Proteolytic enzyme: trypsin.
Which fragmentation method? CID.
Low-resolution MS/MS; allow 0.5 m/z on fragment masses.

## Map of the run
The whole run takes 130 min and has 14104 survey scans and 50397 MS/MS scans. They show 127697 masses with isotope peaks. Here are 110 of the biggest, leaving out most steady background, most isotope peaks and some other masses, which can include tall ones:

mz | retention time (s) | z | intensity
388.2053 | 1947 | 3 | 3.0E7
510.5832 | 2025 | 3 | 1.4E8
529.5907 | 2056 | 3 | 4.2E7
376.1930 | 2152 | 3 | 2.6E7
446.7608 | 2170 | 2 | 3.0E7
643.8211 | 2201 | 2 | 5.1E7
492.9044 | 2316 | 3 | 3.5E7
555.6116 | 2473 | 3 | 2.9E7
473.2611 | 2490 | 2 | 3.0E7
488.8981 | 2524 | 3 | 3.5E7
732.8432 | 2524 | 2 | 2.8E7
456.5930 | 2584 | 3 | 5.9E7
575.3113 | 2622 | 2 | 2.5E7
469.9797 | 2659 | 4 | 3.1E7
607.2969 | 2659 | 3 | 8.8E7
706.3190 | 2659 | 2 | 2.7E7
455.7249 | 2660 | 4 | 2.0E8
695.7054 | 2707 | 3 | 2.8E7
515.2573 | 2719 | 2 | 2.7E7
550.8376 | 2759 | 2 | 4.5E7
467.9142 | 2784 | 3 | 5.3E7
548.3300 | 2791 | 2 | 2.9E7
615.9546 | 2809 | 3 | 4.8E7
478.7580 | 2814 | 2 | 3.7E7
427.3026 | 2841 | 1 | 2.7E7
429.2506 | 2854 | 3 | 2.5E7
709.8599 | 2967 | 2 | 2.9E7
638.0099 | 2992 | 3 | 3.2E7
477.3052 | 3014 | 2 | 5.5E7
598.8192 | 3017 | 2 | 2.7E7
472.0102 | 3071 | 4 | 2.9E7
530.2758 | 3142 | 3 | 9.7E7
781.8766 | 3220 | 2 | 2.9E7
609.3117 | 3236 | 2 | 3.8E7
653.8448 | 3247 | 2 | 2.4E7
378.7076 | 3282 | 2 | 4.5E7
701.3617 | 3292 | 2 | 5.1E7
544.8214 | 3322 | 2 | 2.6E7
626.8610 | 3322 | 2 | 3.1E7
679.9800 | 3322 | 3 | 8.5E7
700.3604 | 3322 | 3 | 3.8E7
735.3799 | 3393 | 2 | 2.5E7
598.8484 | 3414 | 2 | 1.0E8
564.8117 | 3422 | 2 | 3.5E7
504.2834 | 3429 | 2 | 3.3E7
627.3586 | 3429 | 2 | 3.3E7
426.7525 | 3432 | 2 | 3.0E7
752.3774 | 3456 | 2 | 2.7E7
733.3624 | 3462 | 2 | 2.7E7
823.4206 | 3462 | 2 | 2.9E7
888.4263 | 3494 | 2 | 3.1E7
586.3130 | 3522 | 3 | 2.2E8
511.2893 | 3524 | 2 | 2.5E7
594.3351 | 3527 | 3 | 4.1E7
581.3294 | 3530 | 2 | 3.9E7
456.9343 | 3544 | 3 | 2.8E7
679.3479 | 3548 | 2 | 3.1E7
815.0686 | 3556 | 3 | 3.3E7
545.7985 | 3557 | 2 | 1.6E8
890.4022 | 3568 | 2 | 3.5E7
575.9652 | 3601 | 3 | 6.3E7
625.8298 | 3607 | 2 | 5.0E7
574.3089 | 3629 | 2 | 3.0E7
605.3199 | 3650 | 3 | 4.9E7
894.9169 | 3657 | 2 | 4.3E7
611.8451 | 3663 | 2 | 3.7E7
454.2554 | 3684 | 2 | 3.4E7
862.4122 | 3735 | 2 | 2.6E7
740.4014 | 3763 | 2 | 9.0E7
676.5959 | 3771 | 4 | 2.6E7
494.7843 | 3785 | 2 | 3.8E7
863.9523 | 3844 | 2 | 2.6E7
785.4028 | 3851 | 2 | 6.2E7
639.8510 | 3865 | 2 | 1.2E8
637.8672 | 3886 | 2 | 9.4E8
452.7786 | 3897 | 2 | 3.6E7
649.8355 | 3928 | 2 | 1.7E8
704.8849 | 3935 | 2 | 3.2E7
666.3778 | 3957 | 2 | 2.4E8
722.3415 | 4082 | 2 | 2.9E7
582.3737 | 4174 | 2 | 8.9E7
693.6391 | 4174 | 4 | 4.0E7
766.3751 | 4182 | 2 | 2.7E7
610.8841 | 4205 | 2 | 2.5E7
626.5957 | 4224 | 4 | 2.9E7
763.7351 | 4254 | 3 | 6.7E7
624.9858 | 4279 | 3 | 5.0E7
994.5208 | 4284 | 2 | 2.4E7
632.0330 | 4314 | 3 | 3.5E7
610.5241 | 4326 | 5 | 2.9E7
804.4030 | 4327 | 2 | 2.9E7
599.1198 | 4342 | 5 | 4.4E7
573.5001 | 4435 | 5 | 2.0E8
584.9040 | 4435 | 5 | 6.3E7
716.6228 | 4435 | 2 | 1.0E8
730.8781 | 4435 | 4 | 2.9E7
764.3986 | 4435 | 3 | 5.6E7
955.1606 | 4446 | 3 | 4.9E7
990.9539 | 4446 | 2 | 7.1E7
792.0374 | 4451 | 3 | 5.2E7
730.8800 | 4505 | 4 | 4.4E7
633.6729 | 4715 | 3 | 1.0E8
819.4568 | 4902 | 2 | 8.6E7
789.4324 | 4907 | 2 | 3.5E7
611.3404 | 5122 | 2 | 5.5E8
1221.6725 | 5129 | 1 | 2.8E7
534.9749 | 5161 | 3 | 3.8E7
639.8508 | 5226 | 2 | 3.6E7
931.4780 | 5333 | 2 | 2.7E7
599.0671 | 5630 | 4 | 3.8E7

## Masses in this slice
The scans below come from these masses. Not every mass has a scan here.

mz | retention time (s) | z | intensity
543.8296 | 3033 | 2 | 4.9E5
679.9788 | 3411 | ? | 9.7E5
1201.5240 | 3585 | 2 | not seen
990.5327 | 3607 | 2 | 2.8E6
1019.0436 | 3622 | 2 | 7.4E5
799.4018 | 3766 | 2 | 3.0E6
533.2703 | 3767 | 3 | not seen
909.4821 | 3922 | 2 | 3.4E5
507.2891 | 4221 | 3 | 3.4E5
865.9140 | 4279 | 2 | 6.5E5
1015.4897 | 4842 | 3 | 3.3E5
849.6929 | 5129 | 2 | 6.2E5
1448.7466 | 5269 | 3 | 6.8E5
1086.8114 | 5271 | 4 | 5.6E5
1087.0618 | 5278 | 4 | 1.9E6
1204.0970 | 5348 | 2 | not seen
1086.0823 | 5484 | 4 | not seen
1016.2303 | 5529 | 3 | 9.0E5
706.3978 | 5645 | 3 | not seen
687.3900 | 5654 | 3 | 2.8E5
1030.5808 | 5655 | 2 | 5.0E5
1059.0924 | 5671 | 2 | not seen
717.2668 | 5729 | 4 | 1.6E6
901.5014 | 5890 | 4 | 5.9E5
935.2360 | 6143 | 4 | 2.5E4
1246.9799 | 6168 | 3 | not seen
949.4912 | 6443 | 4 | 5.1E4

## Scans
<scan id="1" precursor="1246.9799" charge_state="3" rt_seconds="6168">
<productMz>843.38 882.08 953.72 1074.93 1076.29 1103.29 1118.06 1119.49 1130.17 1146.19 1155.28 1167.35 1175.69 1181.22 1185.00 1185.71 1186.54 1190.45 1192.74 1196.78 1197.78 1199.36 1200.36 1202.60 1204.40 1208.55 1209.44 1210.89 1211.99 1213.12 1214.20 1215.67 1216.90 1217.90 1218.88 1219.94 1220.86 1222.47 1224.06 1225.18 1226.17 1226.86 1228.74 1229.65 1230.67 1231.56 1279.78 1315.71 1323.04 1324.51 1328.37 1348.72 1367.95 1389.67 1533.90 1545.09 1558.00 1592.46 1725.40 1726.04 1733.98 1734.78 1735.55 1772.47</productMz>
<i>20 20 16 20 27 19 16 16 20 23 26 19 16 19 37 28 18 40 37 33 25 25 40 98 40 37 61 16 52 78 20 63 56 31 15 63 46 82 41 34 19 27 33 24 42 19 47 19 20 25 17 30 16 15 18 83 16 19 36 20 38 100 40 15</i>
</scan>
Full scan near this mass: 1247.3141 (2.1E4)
ID: not identified

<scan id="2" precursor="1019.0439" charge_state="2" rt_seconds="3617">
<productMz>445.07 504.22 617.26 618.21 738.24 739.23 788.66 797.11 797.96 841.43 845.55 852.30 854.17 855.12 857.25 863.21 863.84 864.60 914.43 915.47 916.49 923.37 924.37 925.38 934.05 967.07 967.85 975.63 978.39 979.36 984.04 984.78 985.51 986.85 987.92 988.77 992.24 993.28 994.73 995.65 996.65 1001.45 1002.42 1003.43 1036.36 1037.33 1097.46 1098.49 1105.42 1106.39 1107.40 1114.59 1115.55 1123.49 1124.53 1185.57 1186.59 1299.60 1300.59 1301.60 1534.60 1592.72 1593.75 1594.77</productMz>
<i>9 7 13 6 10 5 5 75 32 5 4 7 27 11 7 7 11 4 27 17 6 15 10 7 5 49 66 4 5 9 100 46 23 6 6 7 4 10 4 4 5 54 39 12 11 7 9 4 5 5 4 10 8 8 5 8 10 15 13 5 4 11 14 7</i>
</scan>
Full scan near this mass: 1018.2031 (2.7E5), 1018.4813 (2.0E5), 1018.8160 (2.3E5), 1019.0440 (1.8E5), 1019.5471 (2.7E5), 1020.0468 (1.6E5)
ID: [Carbamidomethyl]-LC[Carbamidomethyl]NPPVNAISPTVITEVR - fairly confident
Peaks accounted for: 504.22 is y4, 617.26 is y5, 914.43 is y8, 1001.45 is y9, 1114.59 is y10, 1185.57 is y11, 1299.60 is y12, 1592.72 is y15, 797.11 is y15++, 854.17 is y16++, 934.05 is y17++, 445.07 is b3, 738.24 is b6, 852.30 is b7, 923.37 is b8, 1036.36 is b9, 1123.49 is b10, 1097.46 is y10-NH3, 1105.42 is b10-H2O, 1106.39 is b10-NH3, 618.21 is y5 M+1, 739.23 is b6 M+1, 915.47 is y8 M+1, 924.37 is b8 M+1, 1002.42 is y9 M+1, 1037.33 is b9 M+1, 1098.49 is y10-NH3 M+1, 1107.40 is b10-NH3 M+1, 1115.55 is y10 M+1, 1124.53 is b10 M+1, 1300.59 is y12 M+1, 1593.75 is y15 M+1

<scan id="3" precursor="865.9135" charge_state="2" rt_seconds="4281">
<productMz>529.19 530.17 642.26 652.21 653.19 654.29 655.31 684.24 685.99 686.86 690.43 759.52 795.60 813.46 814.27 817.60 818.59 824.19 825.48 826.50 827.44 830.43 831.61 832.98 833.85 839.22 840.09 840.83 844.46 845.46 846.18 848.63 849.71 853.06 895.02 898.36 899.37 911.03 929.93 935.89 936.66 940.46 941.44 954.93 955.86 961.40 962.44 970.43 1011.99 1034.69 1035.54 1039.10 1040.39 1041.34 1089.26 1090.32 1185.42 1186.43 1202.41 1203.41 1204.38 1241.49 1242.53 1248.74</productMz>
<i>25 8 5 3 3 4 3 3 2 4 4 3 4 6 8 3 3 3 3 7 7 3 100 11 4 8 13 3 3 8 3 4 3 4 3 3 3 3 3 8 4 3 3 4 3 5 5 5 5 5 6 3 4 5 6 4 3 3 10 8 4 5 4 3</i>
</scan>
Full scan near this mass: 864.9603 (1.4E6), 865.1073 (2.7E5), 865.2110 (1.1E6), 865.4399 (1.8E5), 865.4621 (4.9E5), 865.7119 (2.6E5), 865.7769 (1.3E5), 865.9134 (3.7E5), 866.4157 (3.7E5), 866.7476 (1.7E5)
ID: none found

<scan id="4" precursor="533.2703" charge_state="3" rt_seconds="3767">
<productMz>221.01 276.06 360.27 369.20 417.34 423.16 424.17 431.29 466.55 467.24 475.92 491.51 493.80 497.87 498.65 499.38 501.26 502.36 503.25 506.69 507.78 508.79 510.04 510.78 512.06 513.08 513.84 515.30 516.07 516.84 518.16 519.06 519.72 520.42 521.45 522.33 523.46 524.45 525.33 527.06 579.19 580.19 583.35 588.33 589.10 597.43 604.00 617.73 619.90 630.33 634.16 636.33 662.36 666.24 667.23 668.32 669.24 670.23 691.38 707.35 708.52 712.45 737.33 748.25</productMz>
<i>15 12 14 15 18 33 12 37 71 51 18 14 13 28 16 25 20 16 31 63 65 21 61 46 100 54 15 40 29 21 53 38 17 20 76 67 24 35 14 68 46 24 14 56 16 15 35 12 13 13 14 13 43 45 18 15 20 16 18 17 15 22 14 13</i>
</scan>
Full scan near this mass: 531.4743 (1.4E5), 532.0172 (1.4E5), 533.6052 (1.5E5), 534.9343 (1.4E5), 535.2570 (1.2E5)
ID: [Carbamidomethyl]-ANATEFGLASGVFTR - doubtful or ANATE[Carbamidomethyl]FGLASGVFTR - doubtful
The doubt is over which residue is modified.
Peaks accounted for (top candidate): 276.06 is y2, 423.16 is y3, 579.19 is y5, 666.24 is y6, 737.33 is y7, 369.20 is y7++, 748.25 is b7, 431.29 is b8++, 466.55 is b9++, 510.04 is b10++, 588.33 is b12++, 712.45 is b14++, 424.17 is y3 M+1, 580.19 is y5 M+1, 667.23 is y6 M+1

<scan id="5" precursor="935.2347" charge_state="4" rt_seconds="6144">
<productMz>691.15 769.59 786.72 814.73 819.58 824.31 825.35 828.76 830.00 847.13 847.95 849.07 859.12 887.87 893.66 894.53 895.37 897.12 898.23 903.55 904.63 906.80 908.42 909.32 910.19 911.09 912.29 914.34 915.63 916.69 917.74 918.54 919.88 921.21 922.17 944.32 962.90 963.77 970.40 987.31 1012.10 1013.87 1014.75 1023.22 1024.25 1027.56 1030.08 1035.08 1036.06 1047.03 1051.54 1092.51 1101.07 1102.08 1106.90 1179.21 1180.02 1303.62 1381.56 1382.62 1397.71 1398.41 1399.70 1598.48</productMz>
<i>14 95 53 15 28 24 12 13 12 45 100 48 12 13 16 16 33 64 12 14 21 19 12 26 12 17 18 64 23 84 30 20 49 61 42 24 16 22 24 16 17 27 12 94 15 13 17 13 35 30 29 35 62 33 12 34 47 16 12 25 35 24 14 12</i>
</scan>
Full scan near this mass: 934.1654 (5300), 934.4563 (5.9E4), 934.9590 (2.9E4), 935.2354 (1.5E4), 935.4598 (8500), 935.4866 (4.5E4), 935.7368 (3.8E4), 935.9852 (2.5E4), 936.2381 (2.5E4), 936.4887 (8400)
ID: HTIQGDYIDTMEEIADLVGVRPNILPLVFTDPR - fairly confident
Peaks accounted for: 944.32 is y8, 769.59 is y13++, 897.12 is y16++, 1047.03 is y19++, 916.69 is b16++, 1023.22 is b18++, 1051.54 is b19++, 1101.07 is b20++, 1179.21 is b21++, 786.72 is b21+++, 1397.71 is b25++

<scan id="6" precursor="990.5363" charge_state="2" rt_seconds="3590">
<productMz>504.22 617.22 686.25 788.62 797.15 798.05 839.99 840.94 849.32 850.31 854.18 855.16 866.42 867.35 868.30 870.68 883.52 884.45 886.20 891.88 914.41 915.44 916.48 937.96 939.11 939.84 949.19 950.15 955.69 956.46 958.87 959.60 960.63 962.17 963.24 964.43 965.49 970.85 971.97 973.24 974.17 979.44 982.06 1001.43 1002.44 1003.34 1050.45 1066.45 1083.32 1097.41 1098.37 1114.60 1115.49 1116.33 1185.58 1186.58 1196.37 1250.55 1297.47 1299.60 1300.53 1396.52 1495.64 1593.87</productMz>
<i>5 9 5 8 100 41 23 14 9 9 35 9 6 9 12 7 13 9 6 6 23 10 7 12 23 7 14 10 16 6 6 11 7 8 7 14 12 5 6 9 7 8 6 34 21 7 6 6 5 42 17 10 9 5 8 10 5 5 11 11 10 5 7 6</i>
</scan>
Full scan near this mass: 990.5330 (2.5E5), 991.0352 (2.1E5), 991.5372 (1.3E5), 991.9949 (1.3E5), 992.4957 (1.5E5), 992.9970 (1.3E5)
Compared with scan 2, this peptide measures about 57.02 Da lighter. Shared peaks include scan 2's y5, y8, y9, y10, y11, y12, y15++ and y16++. Shifted by that mass: scan 2's b8 to 866.42, b9 to 979.44, b10 to 1066.45.
ID: LC[Carbamidomethyl]NPPVNAISPTVITEVR - confident
Peaks accounted for: 504.22 is y4, 617.22 is y5, 914.41 is y8, 1001.43 is y9, 1114.60 is y10, 1185.58 is y11, 1299.60 is y12, 1495.64 is y14, 797.15 is y15++, 854.18 is y16++, 866.42 is b8, 979.44 is b9, 1066.45 is b10, 849.32 is b8-NH3, 915.44 is y8 M+1, 1002.44 is y9 M+1, 1300.53 is y12 M+1

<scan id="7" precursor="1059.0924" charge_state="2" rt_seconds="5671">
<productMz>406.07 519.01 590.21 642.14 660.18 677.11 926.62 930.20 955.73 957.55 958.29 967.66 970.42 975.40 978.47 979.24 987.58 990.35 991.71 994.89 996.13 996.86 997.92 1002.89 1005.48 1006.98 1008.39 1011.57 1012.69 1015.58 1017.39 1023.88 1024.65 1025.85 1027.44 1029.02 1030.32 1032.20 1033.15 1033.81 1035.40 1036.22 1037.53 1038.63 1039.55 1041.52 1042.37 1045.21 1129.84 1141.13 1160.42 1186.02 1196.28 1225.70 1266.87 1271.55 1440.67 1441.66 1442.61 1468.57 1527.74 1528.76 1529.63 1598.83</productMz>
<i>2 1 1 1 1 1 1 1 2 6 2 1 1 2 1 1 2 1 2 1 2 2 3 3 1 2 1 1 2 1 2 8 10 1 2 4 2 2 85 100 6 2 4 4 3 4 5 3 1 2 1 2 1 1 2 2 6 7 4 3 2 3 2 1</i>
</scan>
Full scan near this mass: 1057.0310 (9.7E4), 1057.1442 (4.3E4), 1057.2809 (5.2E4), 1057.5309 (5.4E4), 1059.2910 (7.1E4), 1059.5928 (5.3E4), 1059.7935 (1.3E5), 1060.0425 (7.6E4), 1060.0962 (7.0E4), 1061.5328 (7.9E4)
ID: [Carbamidomethyl]-ANYLASPPLVIAYAIAGTVR - doubtful
Peaks accounted for: 1440.67 is y14, 1527.74 is y15, 406.07 is b3

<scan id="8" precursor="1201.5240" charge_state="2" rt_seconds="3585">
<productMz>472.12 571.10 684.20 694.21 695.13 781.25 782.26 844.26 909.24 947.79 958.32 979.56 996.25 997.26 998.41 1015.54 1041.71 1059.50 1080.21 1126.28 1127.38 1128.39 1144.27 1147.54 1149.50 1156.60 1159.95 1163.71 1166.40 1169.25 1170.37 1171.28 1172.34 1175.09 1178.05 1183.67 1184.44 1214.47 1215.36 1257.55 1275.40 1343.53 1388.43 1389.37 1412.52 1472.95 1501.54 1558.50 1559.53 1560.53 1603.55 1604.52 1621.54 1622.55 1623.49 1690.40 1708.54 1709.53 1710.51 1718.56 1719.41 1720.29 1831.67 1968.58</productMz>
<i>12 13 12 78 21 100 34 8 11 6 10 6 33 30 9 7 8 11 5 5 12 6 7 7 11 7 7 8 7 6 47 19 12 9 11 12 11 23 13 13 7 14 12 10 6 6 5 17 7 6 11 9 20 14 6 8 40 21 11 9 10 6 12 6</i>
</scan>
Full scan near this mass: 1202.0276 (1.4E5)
ID: [Carbamidomethyl]-DAEVVLC[Carbamidomethyl]GGTESMSQSPYC[Carbamidomethyl]VR - leaning
Peaks accounted for: 694.21 is y5, 781.25 is y6, 909.24 is y7, 996.25 is y8, 1127.38 is y9, 1214.47 is y10, 1343.53 is y11, 1501.54 is y13, 1558.50 is y14, 1718.56 is y15, 1831.67 is y16, 1015.54 is y18++, 472.12 is b4, 571.10 is b5, 684.20 is b6, 844.26 is b7, 958.32 is b9, 1059.50 is b10, 1275.40 is b12, 1621.54 is b15, 1708.54 is b16, 1968.58 is b18, 1170.37 is b11-H2O, 1257.55 is b12-H2O, 1388.43 is b13-H2O, 1603.55 is b15-H2O, 695.13 is y5 M+1, 782.26 is y6 M+1, 1128.39 is y9 M+1, 1171.28 is b11-H2O M+1, 1215.36 is y10 M+1, 1389.37 is b13-H2O M+1, 1559.53 is y14 M+1, 1622.55 is b15 M+1, 1709.53 is b16 M+1, 1719.41 is y15 M+1

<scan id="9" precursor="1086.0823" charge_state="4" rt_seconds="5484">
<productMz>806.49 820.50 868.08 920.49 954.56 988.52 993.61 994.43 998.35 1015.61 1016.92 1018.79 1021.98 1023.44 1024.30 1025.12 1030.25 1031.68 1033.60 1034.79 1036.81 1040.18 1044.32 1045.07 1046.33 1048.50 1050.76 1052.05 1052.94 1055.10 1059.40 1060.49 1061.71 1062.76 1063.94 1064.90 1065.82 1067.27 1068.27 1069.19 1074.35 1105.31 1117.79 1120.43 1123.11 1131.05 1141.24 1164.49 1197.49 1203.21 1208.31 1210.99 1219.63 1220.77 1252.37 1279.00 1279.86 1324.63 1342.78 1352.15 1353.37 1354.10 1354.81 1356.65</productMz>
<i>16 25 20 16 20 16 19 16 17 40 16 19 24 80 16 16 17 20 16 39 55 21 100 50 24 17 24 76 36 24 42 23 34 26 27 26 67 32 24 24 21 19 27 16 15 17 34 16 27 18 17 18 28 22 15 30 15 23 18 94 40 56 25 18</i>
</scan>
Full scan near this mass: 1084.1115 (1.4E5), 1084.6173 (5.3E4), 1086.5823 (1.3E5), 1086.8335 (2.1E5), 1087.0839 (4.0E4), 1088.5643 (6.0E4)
ID: unknown

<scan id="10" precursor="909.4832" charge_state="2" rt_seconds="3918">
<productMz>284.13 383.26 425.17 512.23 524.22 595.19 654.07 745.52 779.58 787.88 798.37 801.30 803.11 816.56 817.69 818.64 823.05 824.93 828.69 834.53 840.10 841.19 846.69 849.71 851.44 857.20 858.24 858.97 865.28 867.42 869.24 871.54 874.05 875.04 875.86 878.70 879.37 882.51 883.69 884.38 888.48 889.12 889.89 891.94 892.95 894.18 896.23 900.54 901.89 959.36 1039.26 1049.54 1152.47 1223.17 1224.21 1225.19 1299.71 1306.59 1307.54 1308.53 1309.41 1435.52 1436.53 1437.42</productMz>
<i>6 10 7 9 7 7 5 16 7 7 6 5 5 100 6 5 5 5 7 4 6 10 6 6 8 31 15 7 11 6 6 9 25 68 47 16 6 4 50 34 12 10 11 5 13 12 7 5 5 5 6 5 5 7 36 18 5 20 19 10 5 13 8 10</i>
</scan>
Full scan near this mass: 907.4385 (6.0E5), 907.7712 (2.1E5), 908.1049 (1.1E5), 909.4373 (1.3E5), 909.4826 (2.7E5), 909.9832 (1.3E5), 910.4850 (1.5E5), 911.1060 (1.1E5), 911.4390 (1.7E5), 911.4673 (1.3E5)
ID: [Carbamidomethyl]-ILVEPAC[Carbamidomethyl]GAALAAVYSR - doubtful
Peaks accounted for: 425.17 is y3, 524.22 is y4, 595.19 is y5, 779.58 is y7, 1306.59 is y13, 654.07 is y13++, 1435.52 is y14, 284.13 is b2, 383.26 is b3, 512.23 is b4, 1152.47 is b11, 879.37 is b8-H2O, 900.54 is precursor-H2O++, 1307.54 is y13 M+1, 1436.53 is y14 M+1

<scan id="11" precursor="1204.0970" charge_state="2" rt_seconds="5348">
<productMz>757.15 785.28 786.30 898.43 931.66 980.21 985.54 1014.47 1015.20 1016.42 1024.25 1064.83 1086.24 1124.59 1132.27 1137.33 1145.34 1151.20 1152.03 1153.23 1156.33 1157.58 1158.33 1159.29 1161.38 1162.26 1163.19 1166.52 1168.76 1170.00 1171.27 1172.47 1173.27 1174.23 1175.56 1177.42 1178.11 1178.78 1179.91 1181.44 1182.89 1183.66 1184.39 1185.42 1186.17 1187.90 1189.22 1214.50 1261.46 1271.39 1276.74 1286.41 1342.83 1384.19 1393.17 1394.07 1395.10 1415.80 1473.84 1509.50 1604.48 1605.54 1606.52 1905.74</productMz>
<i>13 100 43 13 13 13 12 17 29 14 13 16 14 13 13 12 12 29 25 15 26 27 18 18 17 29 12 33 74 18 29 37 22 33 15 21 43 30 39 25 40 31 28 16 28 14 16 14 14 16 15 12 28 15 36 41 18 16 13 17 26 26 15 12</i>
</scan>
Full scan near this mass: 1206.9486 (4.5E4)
ID: [Acetyl]-MDSYVIQTNVNDSLPSVLDVR - fairly confident
Peaks accounted for: 785.28 is y7, 898.43 is y8, 985.54 is y9, 1214.50 is y11, 980.21 is b8, 1509.50 is b13, 1905.74 is b17, 1175.56 is b10-H2O, 786.30 is y7 M+1

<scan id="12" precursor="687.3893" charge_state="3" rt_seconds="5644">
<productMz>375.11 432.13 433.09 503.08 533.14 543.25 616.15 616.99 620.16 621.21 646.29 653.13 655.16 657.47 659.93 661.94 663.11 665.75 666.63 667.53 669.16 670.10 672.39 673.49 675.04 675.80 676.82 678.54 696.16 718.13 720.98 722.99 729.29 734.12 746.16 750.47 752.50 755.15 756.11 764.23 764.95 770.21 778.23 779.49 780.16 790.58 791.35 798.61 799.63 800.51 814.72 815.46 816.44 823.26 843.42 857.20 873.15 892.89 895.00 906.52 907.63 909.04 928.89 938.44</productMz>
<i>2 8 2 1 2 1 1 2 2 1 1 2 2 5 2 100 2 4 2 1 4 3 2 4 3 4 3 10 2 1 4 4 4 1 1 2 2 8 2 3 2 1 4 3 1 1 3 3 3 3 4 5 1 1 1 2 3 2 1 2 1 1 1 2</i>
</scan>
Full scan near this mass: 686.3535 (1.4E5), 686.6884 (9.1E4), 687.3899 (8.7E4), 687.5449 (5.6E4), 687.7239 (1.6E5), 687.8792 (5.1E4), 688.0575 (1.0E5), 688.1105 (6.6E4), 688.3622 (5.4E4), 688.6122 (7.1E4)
ID: ANYLASPPLVIAYAIAGTVR - confident
Peaks accounted for: 432.13 is y4, 720.98 is y14++, 533.14 is b5, 620.16 is b6, 722.99 is b14++, 779.49 is b15++, 678.54 is b13-H2O++, 433.09 is y4 M+1

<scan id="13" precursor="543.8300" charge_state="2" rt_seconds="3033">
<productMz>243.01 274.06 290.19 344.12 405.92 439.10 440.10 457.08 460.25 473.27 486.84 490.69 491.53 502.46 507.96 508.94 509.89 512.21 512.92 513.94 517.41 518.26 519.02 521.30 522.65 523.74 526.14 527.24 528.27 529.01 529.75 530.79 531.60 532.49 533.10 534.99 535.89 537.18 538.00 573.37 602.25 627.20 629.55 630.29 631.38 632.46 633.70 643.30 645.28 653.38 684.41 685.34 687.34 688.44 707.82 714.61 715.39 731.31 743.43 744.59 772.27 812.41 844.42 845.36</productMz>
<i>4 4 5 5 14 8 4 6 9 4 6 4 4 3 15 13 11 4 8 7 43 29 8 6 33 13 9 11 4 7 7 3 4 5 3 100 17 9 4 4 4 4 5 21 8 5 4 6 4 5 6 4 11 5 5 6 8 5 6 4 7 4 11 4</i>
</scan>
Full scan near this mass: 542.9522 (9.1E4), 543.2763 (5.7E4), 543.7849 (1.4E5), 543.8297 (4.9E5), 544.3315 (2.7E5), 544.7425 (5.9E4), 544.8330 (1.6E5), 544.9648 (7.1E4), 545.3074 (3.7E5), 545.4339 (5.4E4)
ID: [Carbamidomethyl]-ANTIGISLIK - leaning
Peaks accounted for: 460.25 is y4, 573.37 is y5, 630.29 is y6, 743.43 is y7, 844.42 is y8, 344.12 is b3, 457.08 is b4, 627.20 is b6, 439.10 is b4-H2O, 534.99 is precursor-H2O++, 631.38 is y6 M+1, 845.36 is y8 M+1

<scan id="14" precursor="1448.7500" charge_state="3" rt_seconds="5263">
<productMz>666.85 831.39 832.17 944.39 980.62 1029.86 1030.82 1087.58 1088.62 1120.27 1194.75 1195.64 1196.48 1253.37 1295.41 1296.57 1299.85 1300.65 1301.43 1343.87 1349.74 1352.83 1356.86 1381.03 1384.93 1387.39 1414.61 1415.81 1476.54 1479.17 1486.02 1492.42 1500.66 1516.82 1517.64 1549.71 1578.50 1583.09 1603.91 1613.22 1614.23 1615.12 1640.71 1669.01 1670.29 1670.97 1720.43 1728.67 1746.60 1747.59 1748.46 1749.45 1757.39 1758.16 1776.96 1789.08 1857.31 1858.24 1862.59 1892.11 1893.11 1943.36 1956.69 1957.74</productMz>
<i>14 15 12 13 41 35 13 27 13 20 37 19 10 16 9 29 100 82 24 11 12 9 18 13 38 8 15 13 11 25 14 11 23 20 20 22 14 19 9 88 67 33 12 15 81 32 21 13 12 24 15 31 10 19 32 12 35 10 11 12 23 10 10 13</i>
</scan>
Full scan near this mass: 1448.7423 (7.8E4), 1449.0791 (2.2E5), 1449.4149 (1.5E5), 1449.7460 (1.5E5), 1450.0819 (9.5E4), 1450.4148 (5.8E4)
ID: LALYTAC[Carbamidomethyl]GGVNPQQC[Carbamidomethyl]LPITLDVGTENEELLKDPLYIGLR - fairly confident
Peaks accounted for: 831.39 is y7, 980.62 is y17++, 1087.58 is y19++, 1194.75 is y21++, 1299.85 is y23++, 1500.66 is y26++, 1613.22 is y28++, 1670.29 is y29++, 1892.11 is y34++, 1295.41 is y35+++, 1349.74 is y36+++, 1029.86 is b19++, 1757.39 is b32++, 1862.59 is b34++, 1603.91 is y28-H2O++, 1384.93 is b26-H2O++

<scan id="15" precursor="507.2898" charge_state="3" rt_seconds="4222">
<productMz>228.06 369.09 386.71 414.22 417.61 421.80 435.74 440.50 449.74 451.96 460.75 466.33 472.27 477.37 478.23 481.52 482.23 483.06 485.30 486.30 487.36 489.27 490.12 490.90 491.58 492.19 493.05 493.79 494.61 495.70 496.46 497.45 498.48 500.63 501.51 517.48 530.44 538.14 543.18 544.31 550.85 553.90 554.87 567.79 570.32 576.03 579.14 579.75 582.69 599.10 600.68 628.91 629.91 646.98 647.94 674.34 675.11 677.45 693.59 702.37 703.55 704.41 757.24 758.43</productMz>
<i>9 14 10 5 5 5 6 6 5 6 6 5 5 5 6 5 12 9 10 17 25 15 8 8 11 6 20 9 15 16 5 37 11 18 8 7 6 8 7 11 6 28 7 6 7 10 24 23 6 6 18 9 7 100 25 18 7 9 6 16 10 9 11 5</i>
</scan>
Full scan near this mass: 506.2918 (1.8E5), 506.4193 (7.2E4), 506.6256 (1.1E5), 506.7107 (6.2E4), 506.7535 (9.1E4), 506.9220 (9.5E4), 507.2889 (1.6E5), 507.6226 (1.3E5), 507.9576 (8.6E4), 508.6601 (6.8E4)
ID: LNWILH[Carbamidomethyl]FGLPPR - fairly confident
Peaks accounted for: 369.09 is y3, 482.23 is y4, 497.45 is y8++, 553.90 is y9++, 646.98 is y10++, 228.06 is b2, 414.22 is b3, 491.58 is b7++

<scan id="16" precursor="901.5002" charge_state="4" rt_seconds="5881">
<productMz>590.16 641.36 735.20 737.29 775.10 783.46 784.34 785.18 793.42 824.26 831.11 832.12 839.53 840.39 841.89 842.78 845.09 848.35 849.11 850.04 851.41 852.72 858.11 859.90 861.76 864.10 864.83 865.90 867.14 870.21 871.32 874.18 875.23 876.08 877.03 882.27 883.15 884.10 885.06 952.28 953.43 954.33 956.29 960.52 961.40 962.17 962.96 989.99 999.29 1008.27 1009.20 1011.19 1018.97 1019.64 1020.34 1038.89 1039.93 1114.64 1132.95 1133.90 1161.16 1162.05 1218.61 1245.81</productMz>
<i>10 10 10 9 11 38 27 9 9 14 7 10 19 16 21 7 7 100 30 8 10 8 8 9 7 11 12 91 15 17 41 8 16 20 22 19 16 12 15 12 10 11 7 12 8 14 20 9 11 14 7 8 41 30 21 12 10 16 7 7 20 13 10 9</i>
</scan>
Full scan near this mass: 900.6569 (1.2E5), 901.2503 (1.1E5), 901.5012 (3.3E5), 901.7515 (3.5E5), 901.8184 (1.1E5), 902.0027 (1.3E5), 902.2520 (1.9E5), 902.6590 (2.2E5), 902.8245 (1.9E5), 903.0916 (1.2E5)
ID: GKLPPGPTPLPIIGNILQIDVKDIC[Carbamidomethyl]QSFTNLSR as its M+1 isotope - confident
Peaks accounted for: 590.16 is y5, 737.29 is y6, 824.26 is y7, 1018.97 is y17++, 1132.95 is y19++, 1161.16 is y20++, 641.36 is b13++, 783.46 is b16++, 960.52 is b19++, 1245.81 is b24++

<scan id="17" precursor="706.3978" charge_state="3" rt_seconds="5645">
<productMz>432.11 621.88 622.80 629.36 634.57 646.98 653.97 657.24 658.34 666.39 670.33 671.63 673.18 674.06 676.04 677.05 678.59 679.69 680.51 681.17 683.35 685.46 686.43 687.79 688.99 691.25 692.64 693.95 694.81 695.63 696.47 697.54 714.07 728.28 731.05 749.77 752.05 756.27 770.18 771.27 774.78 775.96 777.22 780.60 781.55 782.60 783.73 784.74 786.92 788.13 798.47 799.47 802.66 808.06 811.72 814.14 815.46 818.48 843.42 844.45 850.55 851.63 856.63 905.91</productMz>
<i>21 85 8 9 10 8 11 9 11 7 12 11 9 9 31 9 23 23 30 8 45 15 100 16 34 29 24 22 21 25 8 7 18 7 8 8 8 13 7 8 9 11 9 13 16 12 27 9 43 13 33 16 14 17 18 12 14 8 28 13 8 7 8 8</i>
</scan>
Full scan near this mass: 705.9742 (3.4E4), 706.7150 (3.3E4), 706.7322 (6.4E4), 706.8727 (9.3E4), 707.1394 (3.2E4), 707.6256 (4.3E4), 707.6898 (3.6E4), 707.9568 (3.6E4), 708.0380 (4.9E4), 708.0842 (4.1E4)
ID: [Carbamidomethyl]-ANYLASPPLVIAYAIAGTVR - tentative
Peaks accounted for: 432.11 is y4, 850.55 is y8, 856.63 is y17++, 634.57 is b12++, 808.06 is b15++, 843.42 is b16++ or a8

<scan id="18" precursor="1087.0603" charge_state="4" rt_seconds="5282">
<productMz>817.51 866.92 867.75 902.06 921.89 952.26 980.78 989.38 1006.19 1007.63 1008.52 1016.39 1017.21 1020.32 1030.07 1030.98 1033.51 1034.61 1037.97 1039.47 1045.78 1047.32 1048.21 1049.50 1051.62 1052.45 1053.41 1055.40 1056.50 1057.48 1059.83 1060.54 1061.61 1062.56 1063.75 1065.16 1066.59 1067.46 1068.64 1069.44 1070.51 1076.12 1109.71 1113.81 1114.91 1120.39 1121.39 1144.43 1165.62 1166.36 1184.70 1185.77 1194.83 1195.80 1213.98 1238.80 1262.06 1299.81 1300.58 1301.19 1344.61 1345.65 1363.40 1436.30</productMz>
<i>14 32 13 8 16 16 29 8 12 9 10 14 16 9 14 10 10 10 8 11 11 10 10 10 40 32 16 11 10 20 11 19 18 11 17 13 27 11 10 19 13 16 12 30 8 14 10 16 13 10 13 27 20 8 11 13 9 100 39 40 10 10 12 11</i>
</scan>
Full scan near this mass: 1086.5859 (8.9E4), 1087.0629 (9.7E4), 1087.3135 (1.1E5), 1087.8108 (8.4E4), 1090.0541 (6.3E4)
ID: LALYTAC[Carbamidomethyl]GGVN[Deamidated]PQQC[Carbamidomethyl]LPITLDVGTENEELLKDPLYIGLR - doubtful or LALYTAC[Carbamidomethyl]GGVNPQQ[Deamidated]C[Carbamidomethyl]LPITLDVGTENEELLKDPLYIGLR - doubtful or LALYTAC[Carbamidomethyl]GGVNPQ[Deamidated]QC[Carbamidomethyl]LPITLDVGTENEELLKDPLYIGLR - doubtful or LALYTAC[Carbamidomethyl]GGVNPQQC[Carbamidomethyl]LPITLDVGTENEELLKDPLYIGLR as its M+1 isotope - doubtful
Peaks accounted for (top candidate): 1194.83 is y21++, 1299.81 is y23++, 866.92 is y23+++, 1436.30 is y25++, 1030.07 is b19++ or y18++, 1144.43 is y20++ or b21++

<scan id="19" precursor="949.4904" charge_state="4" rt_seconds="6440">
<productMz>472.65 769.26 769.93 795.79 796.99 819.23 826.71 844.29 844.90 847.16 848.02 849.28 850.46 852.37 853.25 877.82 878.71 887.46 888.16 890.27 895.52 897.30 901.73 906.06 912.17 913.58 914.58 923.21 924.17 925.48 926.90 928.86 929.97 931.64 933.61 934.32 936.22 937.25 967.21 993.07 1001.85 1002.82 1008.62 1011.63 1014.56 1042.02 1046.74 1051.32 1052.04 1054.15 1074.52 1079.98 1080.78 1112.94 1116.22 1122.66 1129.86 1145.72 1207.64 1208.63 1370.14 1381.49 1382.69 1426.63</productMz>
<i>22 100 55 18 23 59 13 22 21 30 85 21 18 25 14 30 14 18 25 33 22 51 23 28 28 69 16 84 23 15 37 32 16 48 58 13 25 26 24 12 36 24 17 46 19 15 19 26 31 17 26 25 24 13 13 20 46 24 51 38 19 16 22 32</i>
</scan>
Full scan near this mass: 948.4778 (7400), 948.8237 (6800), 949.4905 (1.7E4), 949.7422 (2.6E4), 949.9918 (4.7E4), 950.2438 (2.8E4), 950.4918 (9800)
ID: [Carbamidomethyl]-HTIQGDYIDTMEEIADLVGVRPNILPLVFTDPR - doubtful
Peaks accounted for: 819.23 is y14++, 897.30 is y16++, 1046.74 is y19++, 795.79 is b13++, 852.37 is b14++, 1001.85 is b17++, 1079.98 is b19++, 1207.64 is b21++, 1370.14 is b24++, 913.58 is b24+++, 1426.63 is b25++, 993.07 is b17-H2O++, 888.16 is b15++ or y16-H2O++, 1129.86 is b20++ or y30+++

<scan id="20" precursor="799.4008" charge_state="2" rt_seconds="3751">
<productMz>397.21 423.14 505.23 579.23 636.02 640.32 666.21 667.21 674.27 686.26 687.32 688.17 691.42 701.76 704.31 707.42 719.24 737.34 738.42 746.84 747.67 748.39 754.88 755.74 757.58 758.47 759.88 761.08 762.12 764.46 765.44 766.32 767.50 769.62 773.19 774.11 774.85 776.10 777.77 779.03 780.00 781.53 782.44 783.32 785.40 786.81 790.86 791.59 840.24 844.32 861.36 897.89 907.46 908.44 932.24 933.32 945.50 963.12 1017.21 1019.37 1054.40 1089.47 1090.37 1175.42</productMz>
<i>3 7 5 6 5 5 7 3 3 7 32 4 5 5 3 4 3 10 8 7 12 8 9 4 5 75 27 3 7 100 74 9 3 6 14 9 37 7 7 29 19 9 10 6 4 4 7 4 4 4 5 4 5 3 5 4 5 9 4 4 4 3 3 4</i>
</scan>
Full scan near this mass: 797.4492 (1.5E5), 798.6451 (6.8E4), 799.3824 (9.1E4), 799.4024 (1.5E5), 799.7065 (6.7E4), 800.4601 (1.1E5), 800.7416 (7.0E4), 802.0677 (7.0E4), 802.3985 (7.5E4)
ID: [Carbamidomethyl]-ANATEFGLASGVFTR - doubtful
Peaks accounted for: 423.14 is y3, 579.23 is y5, 666.21 is y6, 737.34 is y7, 907.46 is y9, 1054.40 is y10, 691.42 is b6, 748.39 is b7, 861.36 is b8, 1019.37 is b10, 1175.42 is b12, 505.23 is y4-NH3, 719.24 is y7-H2O, 397.21 is b4-H2O, 674.27 is b6-NH3, 844.32 is b8-NH3, 667.21 is y6 M+1, 908.44 is y9 M+1

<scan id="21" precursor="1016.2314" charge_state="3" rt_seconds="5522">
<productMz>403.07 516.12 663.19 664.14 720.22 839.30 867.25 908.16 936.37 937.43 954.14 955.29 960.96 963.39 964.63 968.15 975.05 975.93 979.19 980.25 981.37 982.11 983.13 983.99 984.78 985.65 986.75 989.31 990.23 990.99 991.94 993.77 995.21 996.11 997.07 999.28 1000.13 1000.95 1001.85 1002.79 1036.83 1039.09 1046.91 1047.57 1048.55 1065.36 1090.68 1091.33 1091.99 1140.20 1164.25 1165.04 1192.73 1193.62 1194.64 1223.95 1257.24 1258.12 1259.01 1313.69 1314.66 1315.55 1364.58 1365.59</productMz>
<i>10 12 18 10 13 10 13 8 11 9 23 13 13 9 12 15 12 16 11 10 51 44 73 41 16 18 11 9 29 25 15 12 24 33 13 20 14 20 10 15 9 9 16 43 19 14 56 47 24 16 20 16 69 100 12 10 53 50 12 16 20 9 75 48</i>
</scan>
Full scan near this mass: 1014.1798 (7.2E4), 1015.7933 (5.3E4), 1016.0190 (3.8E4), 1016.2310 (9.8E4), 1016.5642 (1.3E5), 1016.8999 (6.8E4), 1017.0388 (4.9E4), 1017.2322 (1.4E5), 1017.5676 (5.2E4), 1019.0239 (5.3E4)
ID: [Carbamidomethyl]-YVTLEGFSQPVAVFLGVPFAKPPLGSLR - doubtful
Peaks accounted for: 983.13 is y19++, 1047.57 is y20++, 1164.25 is y22++, 1192.73 is y23++, 1257.24 is y24++, 1313.69 is y25++, 1364.58 is y26++, 663.19 is b5, 720.22 is b6, 981.37 is b18++, 936.37 is b8-H2O, 867.25 is b7 or y8, 1090.68 is y21++ or b20++, 664.14 is b5 M+1

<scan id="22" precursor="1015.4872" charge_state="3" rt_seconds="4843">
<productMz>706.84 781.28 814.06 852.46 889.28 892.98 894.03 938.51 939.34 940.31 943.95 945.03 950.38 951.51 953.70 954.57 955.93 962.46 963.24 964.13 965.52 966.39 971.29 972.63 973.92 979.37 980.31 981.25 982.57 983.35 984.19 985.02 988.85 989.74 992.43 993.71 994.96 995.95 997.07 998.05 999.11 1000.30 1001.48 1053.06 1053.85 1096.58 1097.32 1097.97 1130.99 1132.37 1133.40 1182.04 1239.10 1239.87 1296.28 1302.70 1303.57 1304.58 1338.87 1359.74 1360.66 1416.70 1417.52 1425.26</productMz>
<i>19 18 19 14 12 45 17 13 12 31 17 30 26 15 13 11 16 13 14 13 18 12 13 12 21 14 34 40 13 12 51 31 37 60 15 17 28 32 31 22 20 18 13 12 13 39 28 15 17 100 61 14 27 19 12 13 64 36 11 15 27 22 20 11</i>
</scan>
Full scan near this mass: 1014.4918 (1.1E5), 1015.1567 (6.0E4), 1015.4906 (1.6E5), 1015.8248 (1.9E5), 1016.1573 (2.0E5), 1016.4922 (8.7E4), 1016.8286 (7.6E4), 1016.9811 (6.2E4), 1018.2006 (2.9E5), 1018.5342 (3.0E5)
ID: unknown

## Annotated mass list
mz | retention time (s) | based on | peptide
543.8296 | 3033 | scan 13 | [Carbamidomethyl]-ANTIGISLIK (uncertain)
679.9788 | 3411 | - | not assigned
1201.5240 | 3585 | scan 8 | [Carbamidomethyl]-DAEVVLC[Carbamidomethyl]GGTESMSQSPYC[Carbamidomethyl]VR (uncertain)
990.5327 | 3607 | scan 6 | LC[Carbamidomethyl]NPPVNAISPTVITEVR
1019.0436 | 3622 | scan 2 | [Carbamidomethyl]-LC[Carbamidomethyl]NPPVNAISPTVITEVR
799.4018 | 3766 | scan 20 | [Carbamidomethyl]-ANATEFGLASGVFTR (only a guess)
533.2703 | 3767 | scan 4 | [Carbamidomethyl]-ANATEFGLASGVFTR (only a guess)
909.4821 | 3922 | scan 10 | [Carbamidomethyl]-ILVEPAC[Carbamidomethyl]GAALAAVYSR (only a guess)
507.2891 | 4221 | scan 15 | LNWILH[Carbamidomethyl]FGLPPR
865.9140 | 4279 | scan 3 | not assigned
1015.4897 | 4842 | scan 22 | not assigned
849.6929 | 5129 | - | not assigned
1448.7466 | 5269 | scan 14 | LALYTAC[Carbamidomethyl]GGVNPQQC[Carbamidomethyl]LPITLDVGTENEELLKDPLYIGLR
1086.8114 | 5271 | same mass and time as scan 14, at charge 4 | LALYTAC[Carbamidomethyl]GGVNPQQC[Carbamidomethyl]LPITLDVGTENEELLKDPLYIGLR
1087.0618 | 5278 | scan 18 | LALYTAC[Carbamidomethyl]GGVN[Deamidated]PQQC[Carbamidomethyl]LPITLDVGTENEELLKDPLYIGLR (only a guess)
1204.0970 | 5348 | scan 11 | [Acetyl]-MDSYVIQTNVNDSLPSVLDVR
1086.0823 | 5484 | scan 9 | not assigned
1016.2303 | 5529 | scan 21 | [Carbamidomethyl]-YVTLEGFSQPVAVFLGVPFAKPPLGSLR (only a guess)
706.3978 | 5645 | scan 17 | [Carbamidomethyl]-ANYLASPPLVIAYAIAGTVR (only a guess)
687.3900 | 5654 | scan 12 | ANYLASPPLVIAYAIAGTVR
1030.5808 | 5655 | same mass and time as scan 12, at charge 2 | ANYLASPPLVIAYAIAGTVR
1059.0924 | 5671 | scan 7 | [Carbamidomethyl]-ANYLASPPLVIAYAIAGTVR (only a guess)
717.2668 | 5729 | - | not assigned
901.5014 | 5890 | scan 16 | GKLPPGPTPLPIIGNILQIDVKDIC[Carbamidomethyl]QSFTNLSR as its M+1 isotope
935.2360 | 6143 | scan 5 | HTIQGDYIDTMEEIADLVGVRPNILPLVFTDPR
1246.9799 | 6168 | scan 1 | not assigned
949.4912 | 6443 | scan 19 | [Carbamidomethyl]-HTIQGDYIDTMEEIADLVGVRPNILPLVFTDPR (only a guess)